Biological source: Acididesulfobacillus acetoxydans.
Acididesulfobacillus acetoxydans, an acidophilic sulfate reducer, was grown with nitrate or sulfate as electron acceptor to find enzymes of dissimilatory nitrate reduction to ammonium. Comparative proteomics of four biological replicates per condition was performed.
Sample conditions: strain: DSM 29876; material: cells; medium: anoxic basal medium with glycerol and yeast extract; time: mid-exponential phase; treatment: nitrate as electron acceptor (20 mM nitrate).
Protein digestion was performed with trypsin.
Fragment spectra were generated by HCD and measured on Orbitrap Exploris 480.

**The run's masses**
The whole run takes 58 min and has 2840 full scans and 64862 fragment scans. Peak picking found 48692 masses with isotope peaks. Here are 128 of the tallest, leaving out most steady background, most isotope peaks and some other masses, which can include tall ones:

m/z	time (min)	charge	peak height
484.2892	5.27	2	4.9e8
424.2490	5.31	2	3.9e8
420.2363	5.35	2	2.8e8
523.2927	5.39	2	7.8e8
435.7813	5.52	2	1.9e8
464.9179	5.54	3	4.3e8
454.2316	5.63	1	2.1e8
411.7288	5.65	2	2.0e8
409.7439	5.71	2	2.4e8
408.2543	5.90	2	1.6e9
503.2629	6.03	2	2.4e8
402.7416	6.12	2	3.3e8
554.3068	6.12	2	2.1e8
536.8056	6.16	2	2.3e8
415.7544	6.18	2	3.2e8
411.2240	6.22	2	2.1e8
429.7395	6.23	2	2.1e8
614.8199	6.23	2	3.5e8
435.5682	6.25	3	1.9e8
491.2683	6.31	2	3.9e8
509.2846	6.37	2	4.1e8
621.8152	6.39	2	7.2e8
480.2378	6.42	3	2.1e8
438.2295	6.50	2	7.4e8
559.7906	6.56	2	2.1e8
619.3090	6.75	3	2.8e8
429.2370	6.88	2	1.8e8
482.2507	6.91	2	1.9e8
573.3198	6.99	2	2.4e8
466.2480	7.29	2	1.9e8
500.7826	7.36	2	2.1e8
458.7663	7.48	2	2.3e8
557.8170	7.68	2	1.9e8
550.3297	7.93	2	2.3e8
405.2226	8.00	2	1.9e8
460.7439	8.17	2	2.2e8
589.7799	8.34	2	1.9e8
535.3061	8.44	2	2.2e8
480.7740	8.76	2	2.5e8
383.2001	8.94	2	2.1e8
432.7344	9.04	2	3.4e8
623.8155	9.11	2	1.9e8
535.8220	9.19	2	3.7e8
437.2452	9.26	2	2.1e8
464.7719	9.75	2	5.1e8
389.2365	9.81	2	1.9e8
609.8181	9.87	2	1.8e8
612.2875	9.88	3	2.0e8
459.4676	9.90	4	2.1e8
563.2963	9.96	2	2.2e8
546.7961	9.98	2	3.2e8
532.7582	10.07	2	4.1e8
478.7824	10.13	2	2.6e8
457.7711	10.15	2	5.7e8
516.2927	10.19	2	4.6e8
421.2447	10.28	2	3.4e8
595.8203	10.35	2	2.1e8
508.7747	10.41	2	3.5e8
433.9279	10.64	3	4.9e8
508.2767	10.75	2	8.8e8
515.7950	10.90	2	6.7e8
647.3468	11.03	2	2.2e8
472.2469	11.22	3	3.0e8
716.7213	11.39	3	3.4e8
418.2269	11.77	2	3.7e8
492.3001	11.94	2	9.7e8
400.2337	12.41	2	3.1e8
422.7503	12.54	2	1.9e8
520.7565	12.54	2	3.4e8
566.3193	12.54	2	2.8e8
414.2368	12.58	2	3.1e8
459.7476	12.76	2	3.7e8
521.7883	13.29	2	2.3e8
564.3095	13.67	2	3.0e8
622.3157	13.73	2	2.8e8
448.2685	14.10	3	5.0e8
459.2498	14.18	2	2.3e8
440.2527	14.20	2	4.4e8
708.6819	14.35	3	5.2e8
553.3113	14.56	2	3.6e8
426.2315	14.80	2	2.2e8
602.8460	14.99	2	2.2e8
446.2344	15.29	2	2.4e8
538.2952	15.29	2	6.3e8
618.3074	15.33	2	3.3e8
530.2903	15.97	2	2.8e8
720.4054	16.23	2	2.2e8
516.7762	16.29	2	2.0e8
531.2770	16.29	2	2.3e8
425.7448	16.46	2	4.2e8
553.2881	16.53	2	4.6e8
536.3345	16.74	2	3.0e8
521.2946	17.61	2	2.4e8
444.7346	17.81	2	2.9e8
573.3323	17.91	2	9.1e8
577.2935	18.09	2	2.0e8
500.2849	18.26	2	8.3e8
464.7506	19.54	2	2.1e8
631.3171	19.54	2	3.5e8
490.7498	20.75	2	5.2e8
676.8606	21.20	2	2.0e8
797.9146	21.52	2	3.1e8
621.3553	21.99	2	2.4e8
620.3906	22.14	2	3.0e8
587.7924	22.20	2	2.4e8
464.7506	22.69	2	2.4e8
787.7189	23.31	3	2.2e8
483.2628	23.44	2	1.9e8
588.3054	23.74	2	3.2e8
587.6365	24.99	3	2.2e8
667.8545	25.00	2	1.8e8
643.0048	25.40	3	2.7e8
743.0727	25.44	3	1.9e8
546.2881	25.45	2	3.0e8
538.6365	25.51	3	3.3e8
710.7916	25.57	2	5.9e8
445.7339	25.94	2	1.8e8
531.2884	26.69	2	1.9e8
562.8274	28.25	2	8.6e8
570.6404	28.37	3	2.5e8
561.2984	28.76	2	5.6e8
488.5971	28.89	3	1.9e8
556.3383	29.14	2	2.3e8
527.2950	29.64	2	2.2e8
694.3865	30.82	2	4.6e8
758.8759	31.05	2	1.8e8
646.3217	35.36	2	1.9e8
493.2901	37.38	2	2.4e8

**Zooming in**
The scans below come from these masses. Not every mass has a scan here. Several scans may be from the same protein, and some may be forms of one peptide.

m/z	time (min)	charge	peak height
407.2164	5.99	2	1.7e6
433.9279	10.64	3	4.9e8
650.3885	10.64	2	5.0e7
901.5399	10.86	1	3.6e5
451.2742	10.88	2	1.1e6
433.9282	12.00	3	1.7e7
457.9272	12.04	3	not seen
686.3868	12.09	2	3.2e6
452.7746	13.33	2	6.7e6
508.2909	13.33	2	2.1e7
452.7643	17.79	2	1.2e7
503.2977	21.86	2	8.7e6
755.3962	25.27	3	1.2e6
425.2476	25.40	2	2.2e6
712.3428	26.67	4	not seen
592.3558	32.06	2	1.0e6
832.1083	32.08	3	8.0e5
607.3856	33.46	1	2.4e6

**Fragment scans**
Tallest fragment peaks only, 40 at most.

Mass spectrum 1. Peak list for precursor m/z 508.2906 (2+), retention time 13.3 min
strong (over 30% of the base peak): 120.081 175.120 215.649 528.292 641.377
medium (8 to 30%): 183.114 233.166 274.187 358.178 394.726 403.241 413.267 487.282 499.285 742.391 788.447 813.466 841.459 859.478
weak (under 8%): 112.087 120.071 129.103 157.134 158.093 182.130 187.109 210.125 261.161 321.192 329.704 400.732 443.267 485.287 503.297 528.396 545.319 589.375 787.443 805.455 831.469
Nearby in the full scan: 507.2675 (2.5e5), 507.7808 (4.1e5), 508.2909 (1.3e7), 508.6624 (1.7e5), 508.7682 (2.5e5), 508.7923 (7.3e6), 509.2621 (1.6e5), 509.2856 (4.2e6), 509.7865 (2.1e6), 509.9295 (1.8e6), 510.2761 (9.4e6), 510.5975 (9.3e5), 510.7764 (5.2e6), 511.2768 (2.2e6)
Candidate sequences:
- (pyro)-QVFIDRVR 99%
Protein: Hydroxylamine reductase (hcp, A0A8S0W699)
Fragment matches:
112.087 imm R-NH3
120.081 imm F
158.093 y1-NH3+
175.120 y1+
183.114 a2+
233.166 int(FI-CO)
261.161 int(FI)
274.187 y2+
321.192 y5-NH3++
329.704 y5++
358.178 b3+
394.726 y6-NH3++
403.241 y6++
413.267 y3-NH3+
499.285 precursor-H2O++
528.292 y4-NH3+
545.319 y4+
641.377 y5-NH3+
742.391 b6+
788.447 y6-NH3+
813.466 a7+
841.459 b7+

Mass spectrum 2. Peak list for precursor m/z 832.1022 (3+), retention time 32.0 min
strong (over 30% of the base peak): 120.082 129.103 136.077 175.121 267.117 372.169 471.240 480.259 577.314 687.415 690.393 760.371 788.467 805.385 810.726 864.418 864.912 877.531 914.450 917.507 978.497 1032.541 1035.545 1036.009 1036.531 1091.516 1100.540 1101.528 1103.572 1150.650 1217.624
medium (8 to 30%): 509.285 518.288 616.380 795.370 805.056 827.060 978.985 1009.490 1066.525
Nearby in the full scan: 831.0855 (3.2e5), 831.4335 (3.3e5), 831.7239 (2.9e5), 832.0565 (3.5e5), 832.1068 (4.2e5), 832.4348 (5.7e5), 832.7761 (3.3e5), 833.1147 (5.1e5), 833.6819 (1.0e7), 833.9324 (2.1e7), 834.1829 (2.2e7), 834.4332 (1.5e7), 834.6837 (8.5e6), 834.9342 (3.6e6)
Candidate sequences:
- IPGATHIPFTLENADETAQTIVR 90%
Protein: Carbon monoxide dehydrogenase (DEACI_1092, A0A8S0W798)
Fragment matches:
120.082 imm F
175.121 y1+
509.285 b10-H2O++
518.288 b10++
577.314 b6+
616.380 y5+
687.415 y6+
690.393 b7+
788.467 y7+
917.507 y8+
1032.541 y9+
1035.545 b10+
1103.572 y10+
1217.624 y11+

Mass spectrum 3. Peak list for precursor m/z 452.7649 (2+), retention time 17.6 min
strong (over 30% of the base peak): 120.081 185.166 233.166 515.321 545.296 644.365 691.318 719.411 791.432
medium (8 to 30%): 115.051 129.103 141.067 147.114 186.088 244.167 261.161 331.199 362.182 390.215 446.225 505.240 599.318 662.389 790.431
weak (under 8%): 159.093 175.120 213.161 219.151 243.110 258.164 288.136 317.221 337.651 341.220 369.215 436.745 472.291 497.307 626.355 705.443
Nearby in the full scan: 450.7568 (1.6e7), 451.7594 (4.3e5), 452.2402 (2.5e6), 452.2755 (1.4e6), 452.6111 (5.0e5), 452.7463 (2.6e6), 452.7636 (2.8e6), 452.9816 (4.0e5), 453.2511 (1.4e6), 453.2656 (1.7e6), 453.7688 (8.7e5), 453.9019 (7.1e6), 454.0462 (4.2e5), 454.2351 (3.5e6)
Candidate sequences:
- IFVVDSPK 99%
Protein: Methyltransferase domain protein (DEACI_2052, A0A8S0XD67)
Fragment matches:
120.081 imm F
129.103 y1-H2O+
147.114 y1+
233.166 a2+
244.167 y2+
261.161 b2+
331.199 y3+
446.225 y4+
545.296 y5+
626.355 y6-H2O+
644.365 y6+
791.432 y7+
Probably mixed in: GGAGFPTGLK/2 at m/z 452.75, with b2+ 115.051, b3+ 186.088, b4+ 243.110, y3+ 317.221, y5+ 515.321, y6+ 662.389, y7+ 719.411

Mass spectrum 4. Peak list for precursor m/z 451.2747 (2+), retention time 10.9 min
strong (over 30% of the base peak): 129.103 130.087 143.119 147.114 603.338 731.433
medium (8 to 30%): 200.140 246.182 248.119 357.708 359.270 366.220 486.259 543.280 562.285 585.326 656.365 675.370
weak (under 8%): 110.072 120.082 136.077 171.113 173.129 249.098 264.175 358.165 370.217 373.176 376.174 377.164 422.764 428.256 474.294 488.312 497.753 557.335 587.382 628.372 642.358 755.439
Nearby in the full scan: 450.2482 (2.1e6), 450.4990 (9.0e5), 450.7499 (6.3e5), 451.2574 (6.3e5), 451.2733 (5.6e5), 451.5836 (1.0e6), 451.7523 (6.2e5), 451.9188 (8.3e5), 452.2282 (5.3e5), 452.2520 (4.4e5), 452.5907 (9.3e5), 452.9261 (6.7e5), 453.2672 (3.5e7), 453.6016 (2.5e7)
Candidate sequences:
- GLKEDIVK 99%
Protein: Hydroxylamine reductase (hcp, A0A8S0W699)
Fragment matches:
129.103 y1-H2O+
130.087 y1-NH3+
143.119 a2+
147.114 y1+
171.113 b2+
246.182 y2+
357.708 y6-NH3++
358.165 int(EDI)
359.270 y3+
366.220 y6++
373.176 int(KED)
422.764 y7++
428.256 b4+
474.294 y4+
486.259 int(LKED)
543.280 b5+
585.326 y5-H2O+
603.338 y5+
628.372 a6+
656.365 b6+
731.433 y6+
755.439 b7+

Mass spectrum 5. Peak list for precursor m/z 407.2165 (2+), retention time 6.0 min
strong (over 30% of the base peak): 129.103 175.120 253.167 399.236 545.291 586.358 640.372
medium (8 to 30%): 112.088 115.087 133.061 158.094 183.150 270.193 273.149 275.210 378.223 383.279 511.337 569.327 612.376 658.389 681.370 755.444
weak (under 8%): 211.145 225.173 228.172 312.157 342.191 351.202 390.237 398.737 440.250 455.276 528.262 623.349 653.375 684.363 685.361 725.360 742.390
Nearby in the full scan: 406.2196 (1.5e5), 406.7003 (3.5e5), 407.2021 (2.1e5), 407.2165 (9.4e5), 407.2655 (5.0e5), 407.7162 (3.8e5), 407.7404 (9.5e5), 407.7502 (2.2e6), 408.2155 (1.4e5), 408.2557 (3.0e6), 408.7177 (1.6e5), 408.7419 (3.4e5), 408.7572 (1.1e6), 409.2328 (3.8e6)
Candidate sequences:
- AGGRIPEN 90%
Protein: Hydroxylamine reductase (hcp, A0A8S0W699)
Fragment matches:
112.088 imm R-NH3
133.061 y1+
158.094 a3+
342.191 b4+
455.276 b5+
653.375 a7+
681.370 b7+
685.361 y6+
725.360 y7-NH3+
742.390 y7+

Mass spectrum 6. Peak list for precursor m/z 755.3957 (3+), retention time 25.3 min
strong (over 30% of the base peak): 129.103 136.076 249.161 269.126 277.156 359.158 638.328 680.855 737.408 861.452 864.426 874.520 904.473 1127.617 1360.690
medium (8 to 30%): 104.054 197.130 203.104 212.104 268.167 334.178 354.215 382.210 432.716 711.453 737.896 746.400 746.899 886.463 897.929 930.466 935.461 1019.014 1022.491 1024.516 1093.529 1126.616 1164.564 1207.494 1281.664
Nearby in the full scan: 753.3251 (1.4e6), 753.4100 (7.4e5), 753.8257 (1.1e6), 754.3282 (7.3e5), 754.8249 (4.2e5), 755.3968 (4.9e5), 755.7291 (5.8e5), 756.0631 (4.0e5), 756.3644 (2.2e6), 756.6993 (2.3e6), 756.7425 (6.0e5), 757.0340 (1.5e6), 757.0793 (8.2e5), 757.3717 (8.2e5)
Candidate sequences:
- YLGVDTAALPVAASAPEPQHEK 90%
Protein: Carbon monoxide dehydrogenase (DEACI_1092, A0A8S0W798)
Fragment matches:
129.103 y1-H2O+
136.076 imm Y
197.130 int(PV)
249.161 a2+
268.167 int(PVA)
277.156 b2+
334.178 b3+
359.158 int(DTAA)
432.716 y7++
638.328 y5+
680.855 y13++
864.426 y7+
886.463 b9-H2O+
904.473 b9+
935.461 y8+
1022.491 y9+
1093.529 y10+
1164.564 y11+
1360.690 y13+

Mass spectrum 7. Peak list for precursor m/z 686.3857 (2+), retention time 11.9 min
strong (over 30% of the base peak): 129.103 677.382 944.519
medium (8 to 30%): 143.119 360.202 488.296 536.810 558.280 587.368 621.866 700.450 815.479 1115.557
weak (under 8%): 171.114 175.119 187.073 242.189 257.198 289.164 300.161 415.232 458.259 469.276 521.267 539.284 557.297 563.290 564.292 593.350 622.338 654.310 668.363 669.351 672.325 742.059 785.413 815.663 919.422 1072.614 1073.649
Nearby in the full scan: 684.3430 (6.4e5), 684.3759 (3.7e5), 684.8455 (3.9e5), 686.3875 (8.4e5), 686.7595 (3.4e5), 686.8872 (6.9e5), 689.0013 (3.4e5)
Candidate sequences:
- EGLKEDIVKAGGR 99%
Protein: Hydroxylamine reductase (hcp, A0A8S0W699)
Fragment matches:
143.119 int(GL-CO)
171.114 int(GL)
175.119 y1+
187.073 b2+
242.189 int(LK)
289.164 y3+
300.161 b3+
360.202 y4+
488.296 y5+
536.810 y10++
539.284 b5-H2O+
557.297 b5+
587.368 y6+
593.350 y11++
621.866 y12++
654.310 b6-H2O+
672.325 b6+
677.382 precursor-H2O++
700.450 y7+
785.413 b7+
815.479 y8+
944.519 y9+
1072.614 y10+

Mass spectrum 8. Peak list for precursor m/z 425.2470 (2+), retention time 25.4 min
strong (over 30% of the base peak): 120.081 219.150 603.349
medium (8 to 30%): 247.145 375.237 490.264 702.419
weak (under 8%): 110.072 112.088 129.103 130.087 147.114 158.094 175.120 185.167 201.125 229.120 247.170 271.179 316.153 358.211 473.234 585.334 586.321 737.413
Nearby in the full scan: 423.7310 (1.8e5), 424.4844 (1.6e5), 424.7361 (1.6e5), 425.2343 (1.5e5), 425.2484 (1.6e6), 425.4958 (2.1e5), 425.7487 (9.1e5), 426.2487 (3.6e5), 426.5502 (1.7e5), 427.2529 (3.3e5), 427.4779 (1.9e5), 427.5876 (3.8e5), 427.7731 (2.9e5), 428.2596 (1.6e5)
Candidate sequences:
- FVLDSLR 99%
Protein: Methyltransferase domain protein (DEACI_2052, A0A8S0XD67)
Fragment matches:
112.088 imm R-NH3
120.081 imm F
158.094 y1-NH3+
175.120 y1+
201.125 int(SL)
219.150 a2+
229.120 int(LD)
247.145 b2+
271.179 y2-NH3+
316.153 int(LDS)
358.211 y3-NH3+
375.237 y3+
473.234 y4-NH3+
490.264 y4+
585.334 y5-H2O+
586.321 y5-NH3+
603.349 y5+
702.419 y6+

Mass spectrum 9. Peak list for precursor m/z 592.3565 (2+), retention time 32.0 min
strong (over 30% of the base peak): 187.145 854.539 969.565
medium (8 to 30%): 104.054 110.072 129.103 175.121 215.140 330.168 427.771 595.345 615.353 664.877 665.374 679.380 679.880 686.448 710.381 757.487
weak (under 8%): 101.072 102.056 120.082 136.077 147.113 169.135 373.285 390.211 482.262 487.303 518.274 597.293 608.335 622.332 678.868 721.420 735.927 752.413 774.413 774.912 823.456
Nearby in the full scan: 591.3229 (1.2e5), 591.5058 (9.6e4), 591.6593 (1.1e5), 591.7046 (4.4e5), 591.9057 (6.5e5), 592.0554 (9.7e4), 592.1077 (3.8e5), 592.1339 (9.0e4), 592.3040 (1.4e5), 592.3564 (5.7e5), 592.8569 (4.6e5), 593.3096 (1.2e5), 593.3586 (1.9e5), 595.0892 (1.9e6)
Candidate sequences:
- TIDPAALELLK 99%
Protein: Carbon monoxide dehydrogenase (DEACI_1092, A0A8S0W798)
Fragment matches:
102.056 imm E
129.103 y1-H2O+
147.113 y1+
187.145 a2+
215.140 b2+
330.168 b3+
373.285 y3+
427.771 y8++
482.262 int(PAALE)
595.345 int(PAALEL)
686.448 y6+
757.487 y7+
854.539 y8+
969.565 y9+

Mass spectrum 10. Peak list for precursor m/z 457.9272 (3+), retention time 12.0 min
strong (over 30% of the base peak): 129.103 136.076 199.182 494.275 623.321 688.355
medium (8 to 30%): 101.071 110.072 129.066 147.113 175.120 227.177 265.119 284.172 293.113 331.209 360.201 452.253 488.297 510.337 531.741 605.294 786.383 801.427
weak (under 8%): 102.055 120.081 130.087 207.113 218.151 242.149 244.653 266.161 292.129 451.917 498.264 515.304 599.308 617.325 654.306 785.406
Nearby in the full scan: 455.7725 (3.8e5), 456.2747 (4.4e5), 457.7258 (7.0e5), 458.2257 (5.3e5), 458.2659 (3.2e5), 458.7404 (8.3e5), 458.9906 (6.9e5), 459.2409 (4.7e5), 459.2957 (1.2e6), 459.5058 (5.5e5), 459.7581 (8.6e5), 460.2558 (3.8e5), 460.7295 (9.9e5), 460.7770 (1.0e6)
Same neutral mass as scan 7, at another charge and at about the same time. The peaks in common include that scan's b7+, y1+, y4+ and y5+.
Candidate sequences:
- EGLKEDIVKAGGR 90%
Protein: Hydroxylamine reductase (hcp, A0A8S0W699)
Fragment matches:
102.055 a1+
175.120 y1+
244.653 y5++
360.201 y4+
452.253 precursor-NH3+++
488.297 y5+
785.406 b7+

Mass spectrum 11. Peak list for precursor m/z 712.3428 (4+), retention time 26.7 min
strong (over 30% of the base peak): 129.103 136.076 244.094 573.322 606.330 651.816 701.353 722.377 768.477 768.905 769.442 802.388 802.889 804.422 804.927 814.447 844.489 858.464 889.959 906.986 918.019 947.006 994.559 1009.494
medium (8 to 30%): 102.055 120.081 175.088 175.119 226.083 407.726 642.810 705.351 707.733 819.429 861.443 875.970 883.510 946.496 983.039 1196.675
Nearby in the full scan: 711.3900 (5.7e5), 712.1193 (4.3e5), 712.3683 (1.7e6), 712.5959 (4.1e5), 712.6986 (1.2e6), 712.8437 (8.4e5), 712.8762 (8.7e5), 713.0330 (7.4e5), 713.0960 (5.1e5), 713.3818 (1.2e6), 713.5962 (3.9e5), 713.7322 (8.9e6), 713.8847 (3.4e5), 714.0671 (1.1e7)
Candidate sequences:
- AGGRIPENPHDSAVW(ox)YADTAAEFEVK 40%
Protein: Hydroxylamine reductase (hcp, A0A8S0W699), if the peptide is right
Fragment matches:
102.055 imm E
120.081 imm F
129.103 y1-H2O+
136.076 imm Y
642.810 b13-H2O++
651.816 b13++
701.353 b14++
705.351 y6-NH3+
722.377 y6+
802.388 b15++
802.889 b15++ isotope
1009.494 y9+

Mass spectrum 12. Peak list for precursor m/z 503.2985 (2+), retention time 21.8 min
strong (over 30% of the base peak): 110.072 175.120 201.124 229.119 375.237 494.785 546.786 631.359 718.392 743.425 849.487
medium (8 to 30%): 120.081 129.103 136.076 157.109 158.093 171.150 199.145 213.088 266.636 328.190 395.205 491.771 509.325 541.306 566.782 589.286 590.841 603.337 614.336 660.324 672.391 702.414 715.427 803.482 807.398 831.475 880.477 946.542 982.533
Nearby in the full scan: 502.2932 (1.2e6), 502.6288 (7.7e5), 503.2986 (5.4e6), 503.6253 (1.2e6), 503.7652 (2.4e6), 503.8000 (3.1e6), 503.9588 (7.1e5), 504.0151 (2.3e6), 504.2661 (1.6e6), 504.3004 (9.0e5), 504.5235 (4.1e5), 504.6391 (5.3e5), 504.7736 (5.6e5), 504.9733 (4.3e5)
Against scan 8, this peptide measures about 156.10 Da heavier. Shared peaks include scan 8's y1+, y3+ and y6+.
Candidate sequences:
- RFVLDSLR 99%
Protein: Methyltransferase domain protein (DEACI_2052, A0A8S0XD67)
Fragment matches:
120.081 imm F
157.109 y1-H2O+
158.093 y1-NH3+
175.120 y1+
201.124 int(SL)
229.119 int(LD)
328.190 int(VLD)
375.237 y3+
494.785 precursor-NH3++
614.336 b5-NH3+
631.359 b5+
702.414 y6+
718.392 b6+
803.482 a7+
831.475 b7+
849.487 y7+
Probably mixed in: GRVPVYAHPDLFAGHYGR/4 at m/z 503.76, with y3+ 395.205, b5+ 509.325, y5+ 589.286, y6+ 660.324, b6+ 672.391, b7+ 743.425, y7+ 807.398, b8+ 880.477

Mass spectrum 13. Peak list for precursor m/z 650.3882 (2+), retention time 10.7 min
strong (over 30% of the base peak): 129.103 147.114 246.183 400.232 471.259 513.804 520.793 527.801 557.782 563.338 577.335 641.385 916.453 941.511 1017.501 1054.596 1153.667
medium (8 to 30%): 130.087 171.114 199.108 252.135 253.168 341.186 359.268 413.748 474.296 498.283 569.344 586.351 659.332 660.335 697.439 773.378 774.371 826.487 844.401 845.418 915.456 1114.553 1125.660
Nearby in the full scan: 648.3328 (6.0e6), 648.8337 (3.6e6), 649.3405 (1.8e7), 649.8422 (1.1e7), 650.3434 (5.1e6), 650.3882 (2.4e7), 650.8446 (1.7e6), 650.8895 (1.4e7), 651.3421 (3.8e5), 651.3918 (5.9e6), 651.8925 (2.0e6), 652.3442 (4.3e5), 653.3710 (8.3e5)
Relative to scan 4, this peptide measures about 398.23 Da heavier. Recurring here: scan 4's y1+, y2+, y3+ and y4+. Moved by the same mass: scan 4's b2+ to 569.344 (b5+ here), b4+ to 826.487 (b7+ here), b5+ to 941.511 (b8+ here), b6+ to 1054.596 (b9+ here), b7+ to 1153.667 (b10+ here).
Candidate sequences:
- IREGLKEDIVK 99%
Protein: Hydroxylamine reductase (hcp, A0A8S0W699)
Fragment matches:
129.103 y1-H2O+
130.087 y1-NH3+
147.114 y1+
171.114 int(GL)
246.183 y2+
253.168 b2-NH3+
359.268 y3+
413.748 b7++
471.259 b8++
474.296 y4+
527.801 b9++
569.344 b5+
577.335 b10++
641.385 precursor-H2O++
697.439 b6+
826.487 b7+
941.511 b8+
1054.596 b9+
1153.667 b10+
Probably mixed in: IAPTAANMQPQR/2 at m/z 649.34, with y3+ 400.232, y5+ 659.332, y6+ 773.378, y8+ 915.456

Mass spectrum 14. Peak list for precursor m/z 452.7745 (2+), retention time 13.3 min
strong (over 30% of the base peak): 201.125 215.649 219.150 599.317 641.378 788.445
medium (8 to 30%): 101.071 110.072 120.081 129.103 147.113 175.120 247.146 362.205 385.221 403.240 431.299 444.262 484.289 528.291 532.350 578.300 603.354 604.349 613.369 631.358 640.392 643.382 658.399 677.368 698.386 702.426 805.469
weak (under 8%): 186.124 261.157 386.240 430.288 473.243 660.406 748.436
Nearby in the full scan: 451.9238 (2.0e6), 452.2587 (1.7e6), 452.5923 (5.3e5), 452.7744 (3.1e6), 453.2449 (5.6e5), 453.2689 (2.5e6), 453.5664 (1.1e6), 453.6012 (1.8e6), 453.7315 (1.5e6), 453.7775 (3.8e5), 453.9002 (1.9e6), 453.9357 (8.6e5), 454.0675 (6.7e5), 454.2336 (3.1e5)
Relative to scan 1, the neutral mass is about 111.03 Da lighter. The two peak together, so the shorter may have broken off the longer in the ion source. Shared peaks include that scan's y1+ and y6++. Moved by the same mass: scan 1's b3+ to 247.146 (b2+ here), b6+ to 631.358 (b5+ here).
Candidate sequences:
- VFIDRVR 98%
Protein: Hydroxylamine reductase (hcp, A0A8S0W699)
Fragment matches:
120.081 imm F
175.120 y1+
219.150 a2+
247.146 b2+
385.221 int(IDR)
403.240 y6++
430.288 y3+
444.262 precursor-NH3++
484.289 int(IDRV)
528.291 y4-NH3+
631.358 b5+
640.392 y5-H2O+
641.378 y5-NH3+
658.399 y5+
788.445 y6-NH3+
805.469 y6+

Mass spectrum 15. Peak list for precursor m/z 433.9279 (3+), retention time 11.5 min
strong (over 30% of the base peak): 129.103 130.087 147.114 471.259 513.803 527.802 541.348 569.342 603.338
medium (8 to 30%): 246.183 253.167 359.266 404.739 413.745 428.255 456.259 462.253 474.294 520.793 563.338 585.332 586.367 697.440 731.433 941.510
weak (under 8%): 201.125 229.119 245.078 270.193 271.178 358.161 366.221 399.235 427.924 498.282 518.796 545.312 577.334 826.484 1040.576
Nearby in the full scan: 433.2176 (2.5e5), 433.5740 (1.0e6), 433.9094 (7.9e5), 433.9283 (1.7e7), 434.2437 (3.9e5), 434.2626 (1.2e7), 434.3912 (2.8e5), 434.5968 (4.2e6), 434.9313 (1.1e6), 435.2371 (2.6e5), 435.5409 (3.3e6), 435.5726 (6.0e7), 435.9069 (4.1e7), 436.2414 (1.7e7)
Same neutral mass as scan 13, in a different charge state. Recurring here: that scan's b8+, b8++, b9++, b10++, y1+, y2+, y3+ and y4+.
Candidate sequences:
- IREGLKEDIVK 99%
Protein: Hydroxylamine reductase (hcp, A0A8S0W699)
Fragment matches:
129.103 y1-H2O+
130.087 y1-NH3+
147.114 y1+
201.125 int(DI-CO)
229.119 int(DI)
245.078 int(ED)
246.183 y2+
253.167 b2-NH3+
270.193 b2+
358.161 int(EDI)
359.266 y3+
366.221 y6++
399.235 b3+
404.739 b7-H2O++
413.745 b7++
427.924 precursor-H2O+++
428.255 precursor-NH3+++
456.259 b4+
462.253 b8-H2O++
471.259 b8++
474.294 y4+
518.796 b9-H2O++
527.802 b9++
541.348 a5+
569.342 b5+
577.334 b10++
585.332 y5-H2O+
603.338 y5+
697.440 b6+
731.433 y6+
826.484 b7+
941.510 b8+

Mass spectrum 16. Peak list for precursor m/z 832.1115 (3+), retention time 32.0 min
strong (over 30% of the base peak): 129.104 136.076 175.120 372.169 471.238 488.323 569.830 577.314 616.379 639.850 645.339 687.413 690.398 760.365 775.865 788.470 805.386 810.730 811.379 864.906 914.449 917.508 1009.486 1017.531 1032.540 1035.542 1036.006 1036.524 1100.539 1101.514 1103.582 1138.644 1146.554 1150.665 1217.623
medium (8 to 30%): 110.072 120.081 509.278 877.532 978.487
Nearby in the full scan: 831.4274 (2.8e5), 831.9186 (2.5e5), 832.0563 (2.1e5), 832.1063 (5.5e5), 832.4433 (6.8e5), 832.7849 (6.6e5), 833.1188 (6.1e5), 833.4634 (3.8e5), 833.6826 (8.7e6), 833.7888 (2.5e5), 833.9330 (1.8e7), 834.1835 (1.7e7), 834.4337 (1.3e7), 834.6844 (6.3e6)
Same precursor as scan 2 and at about the same time. Recurring here: scan 2's y1+, y5+, y6+, y7+, y8+, y9+, y10+ and y11+.
Candidate sequences:
- IPGATHIPFTLENADETAQTIVR 99%
Protein: Carbon monoxide dehydrogenase (DEACI_1092, A0A8S0W798)
Fragment matches:
110.072 imm H
120.081 imm F
175.120 y1+
488.323 y4+
509.278 b10-H2O++
577.314 b6+
616.379 y5+
687.413 y6+
690.398 b7+
788.470 y7+
917.508 y8+
1032.540 y9+
1103.582 y10+
1217.623 y11+

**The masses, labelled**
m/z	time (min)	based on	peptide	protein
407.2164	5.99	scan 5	AGGRIPEN	hcp
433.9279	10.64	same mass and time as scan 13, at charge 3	IREGLKEDIVK	hcp
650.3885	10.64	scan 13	IREGLKEDIVK	hcp
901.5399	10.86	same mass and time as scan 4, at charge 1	GLKEDIVK	hcp
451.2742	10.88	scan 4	GLKEDIVK	hcp
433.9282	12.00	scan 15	IREGLKEDIVK	hcp
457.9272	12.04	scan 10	EGLKEDIVKAGGR	hcp
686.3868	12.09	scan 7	EGLKEDIVKAGGR	hcp
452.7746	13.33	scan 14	VFIDRVR	hcp
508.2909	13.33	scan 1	(pyro)-QVFIDRVR	hcp
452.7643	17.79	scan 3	IFVVDSPK	Methyltransferase domain protein (A0A8S0XD67)
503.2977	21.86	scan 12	RFVLDSLR	Methyltransferase domain protein (A0A8S0XD67)
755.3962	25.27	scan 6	YLGVDTAALPVAASAPEPQHEK	Carbon monoxide dehydrogenase (A0A8S0W798)
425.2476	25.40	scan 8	FVLDSLR	Methyltransferase domain protein (A0A8S0XD67)
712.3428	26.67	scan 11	AGGRIPENPHDSAVW(ox)YADTAAEFEVK (only a guess)	hcp, if the peptide is right
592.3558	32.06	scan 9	TIDPAALELLK	Carbon monoxide dehydrogenase (A0A8S0W798)
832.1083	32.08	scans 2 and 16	IPGATHIPFTLENADETAQTIVR	Carbon monoxide dehydrogenase (A0A8S0W798)
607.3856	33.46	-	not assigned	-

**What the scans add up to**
- Scans 1, 4, 5, 7, 10, 13, 14 and 15: 6 peptides of Hydroxylamine reductase (hcp, A0A8S0W699). These scans cover residues 80-87 and 92-110 of its 549 residues. Scan 11 may belong here too.
- Scans 2, 6, 9 and 16: 3 peptides of Carbon monoxide dehydrogenase (DEACI_1092, A0A8S0W798). These scans cover residues 6-16, 357-379 and 541-562 of its 635 residues.
- Scans 3, 8 and 12: 3 peptides of Methyltransferase domain protein (DEACI_2052, A0A8S0XD67). These scans cover residues 39-46 and 237-244 of its 652 residues.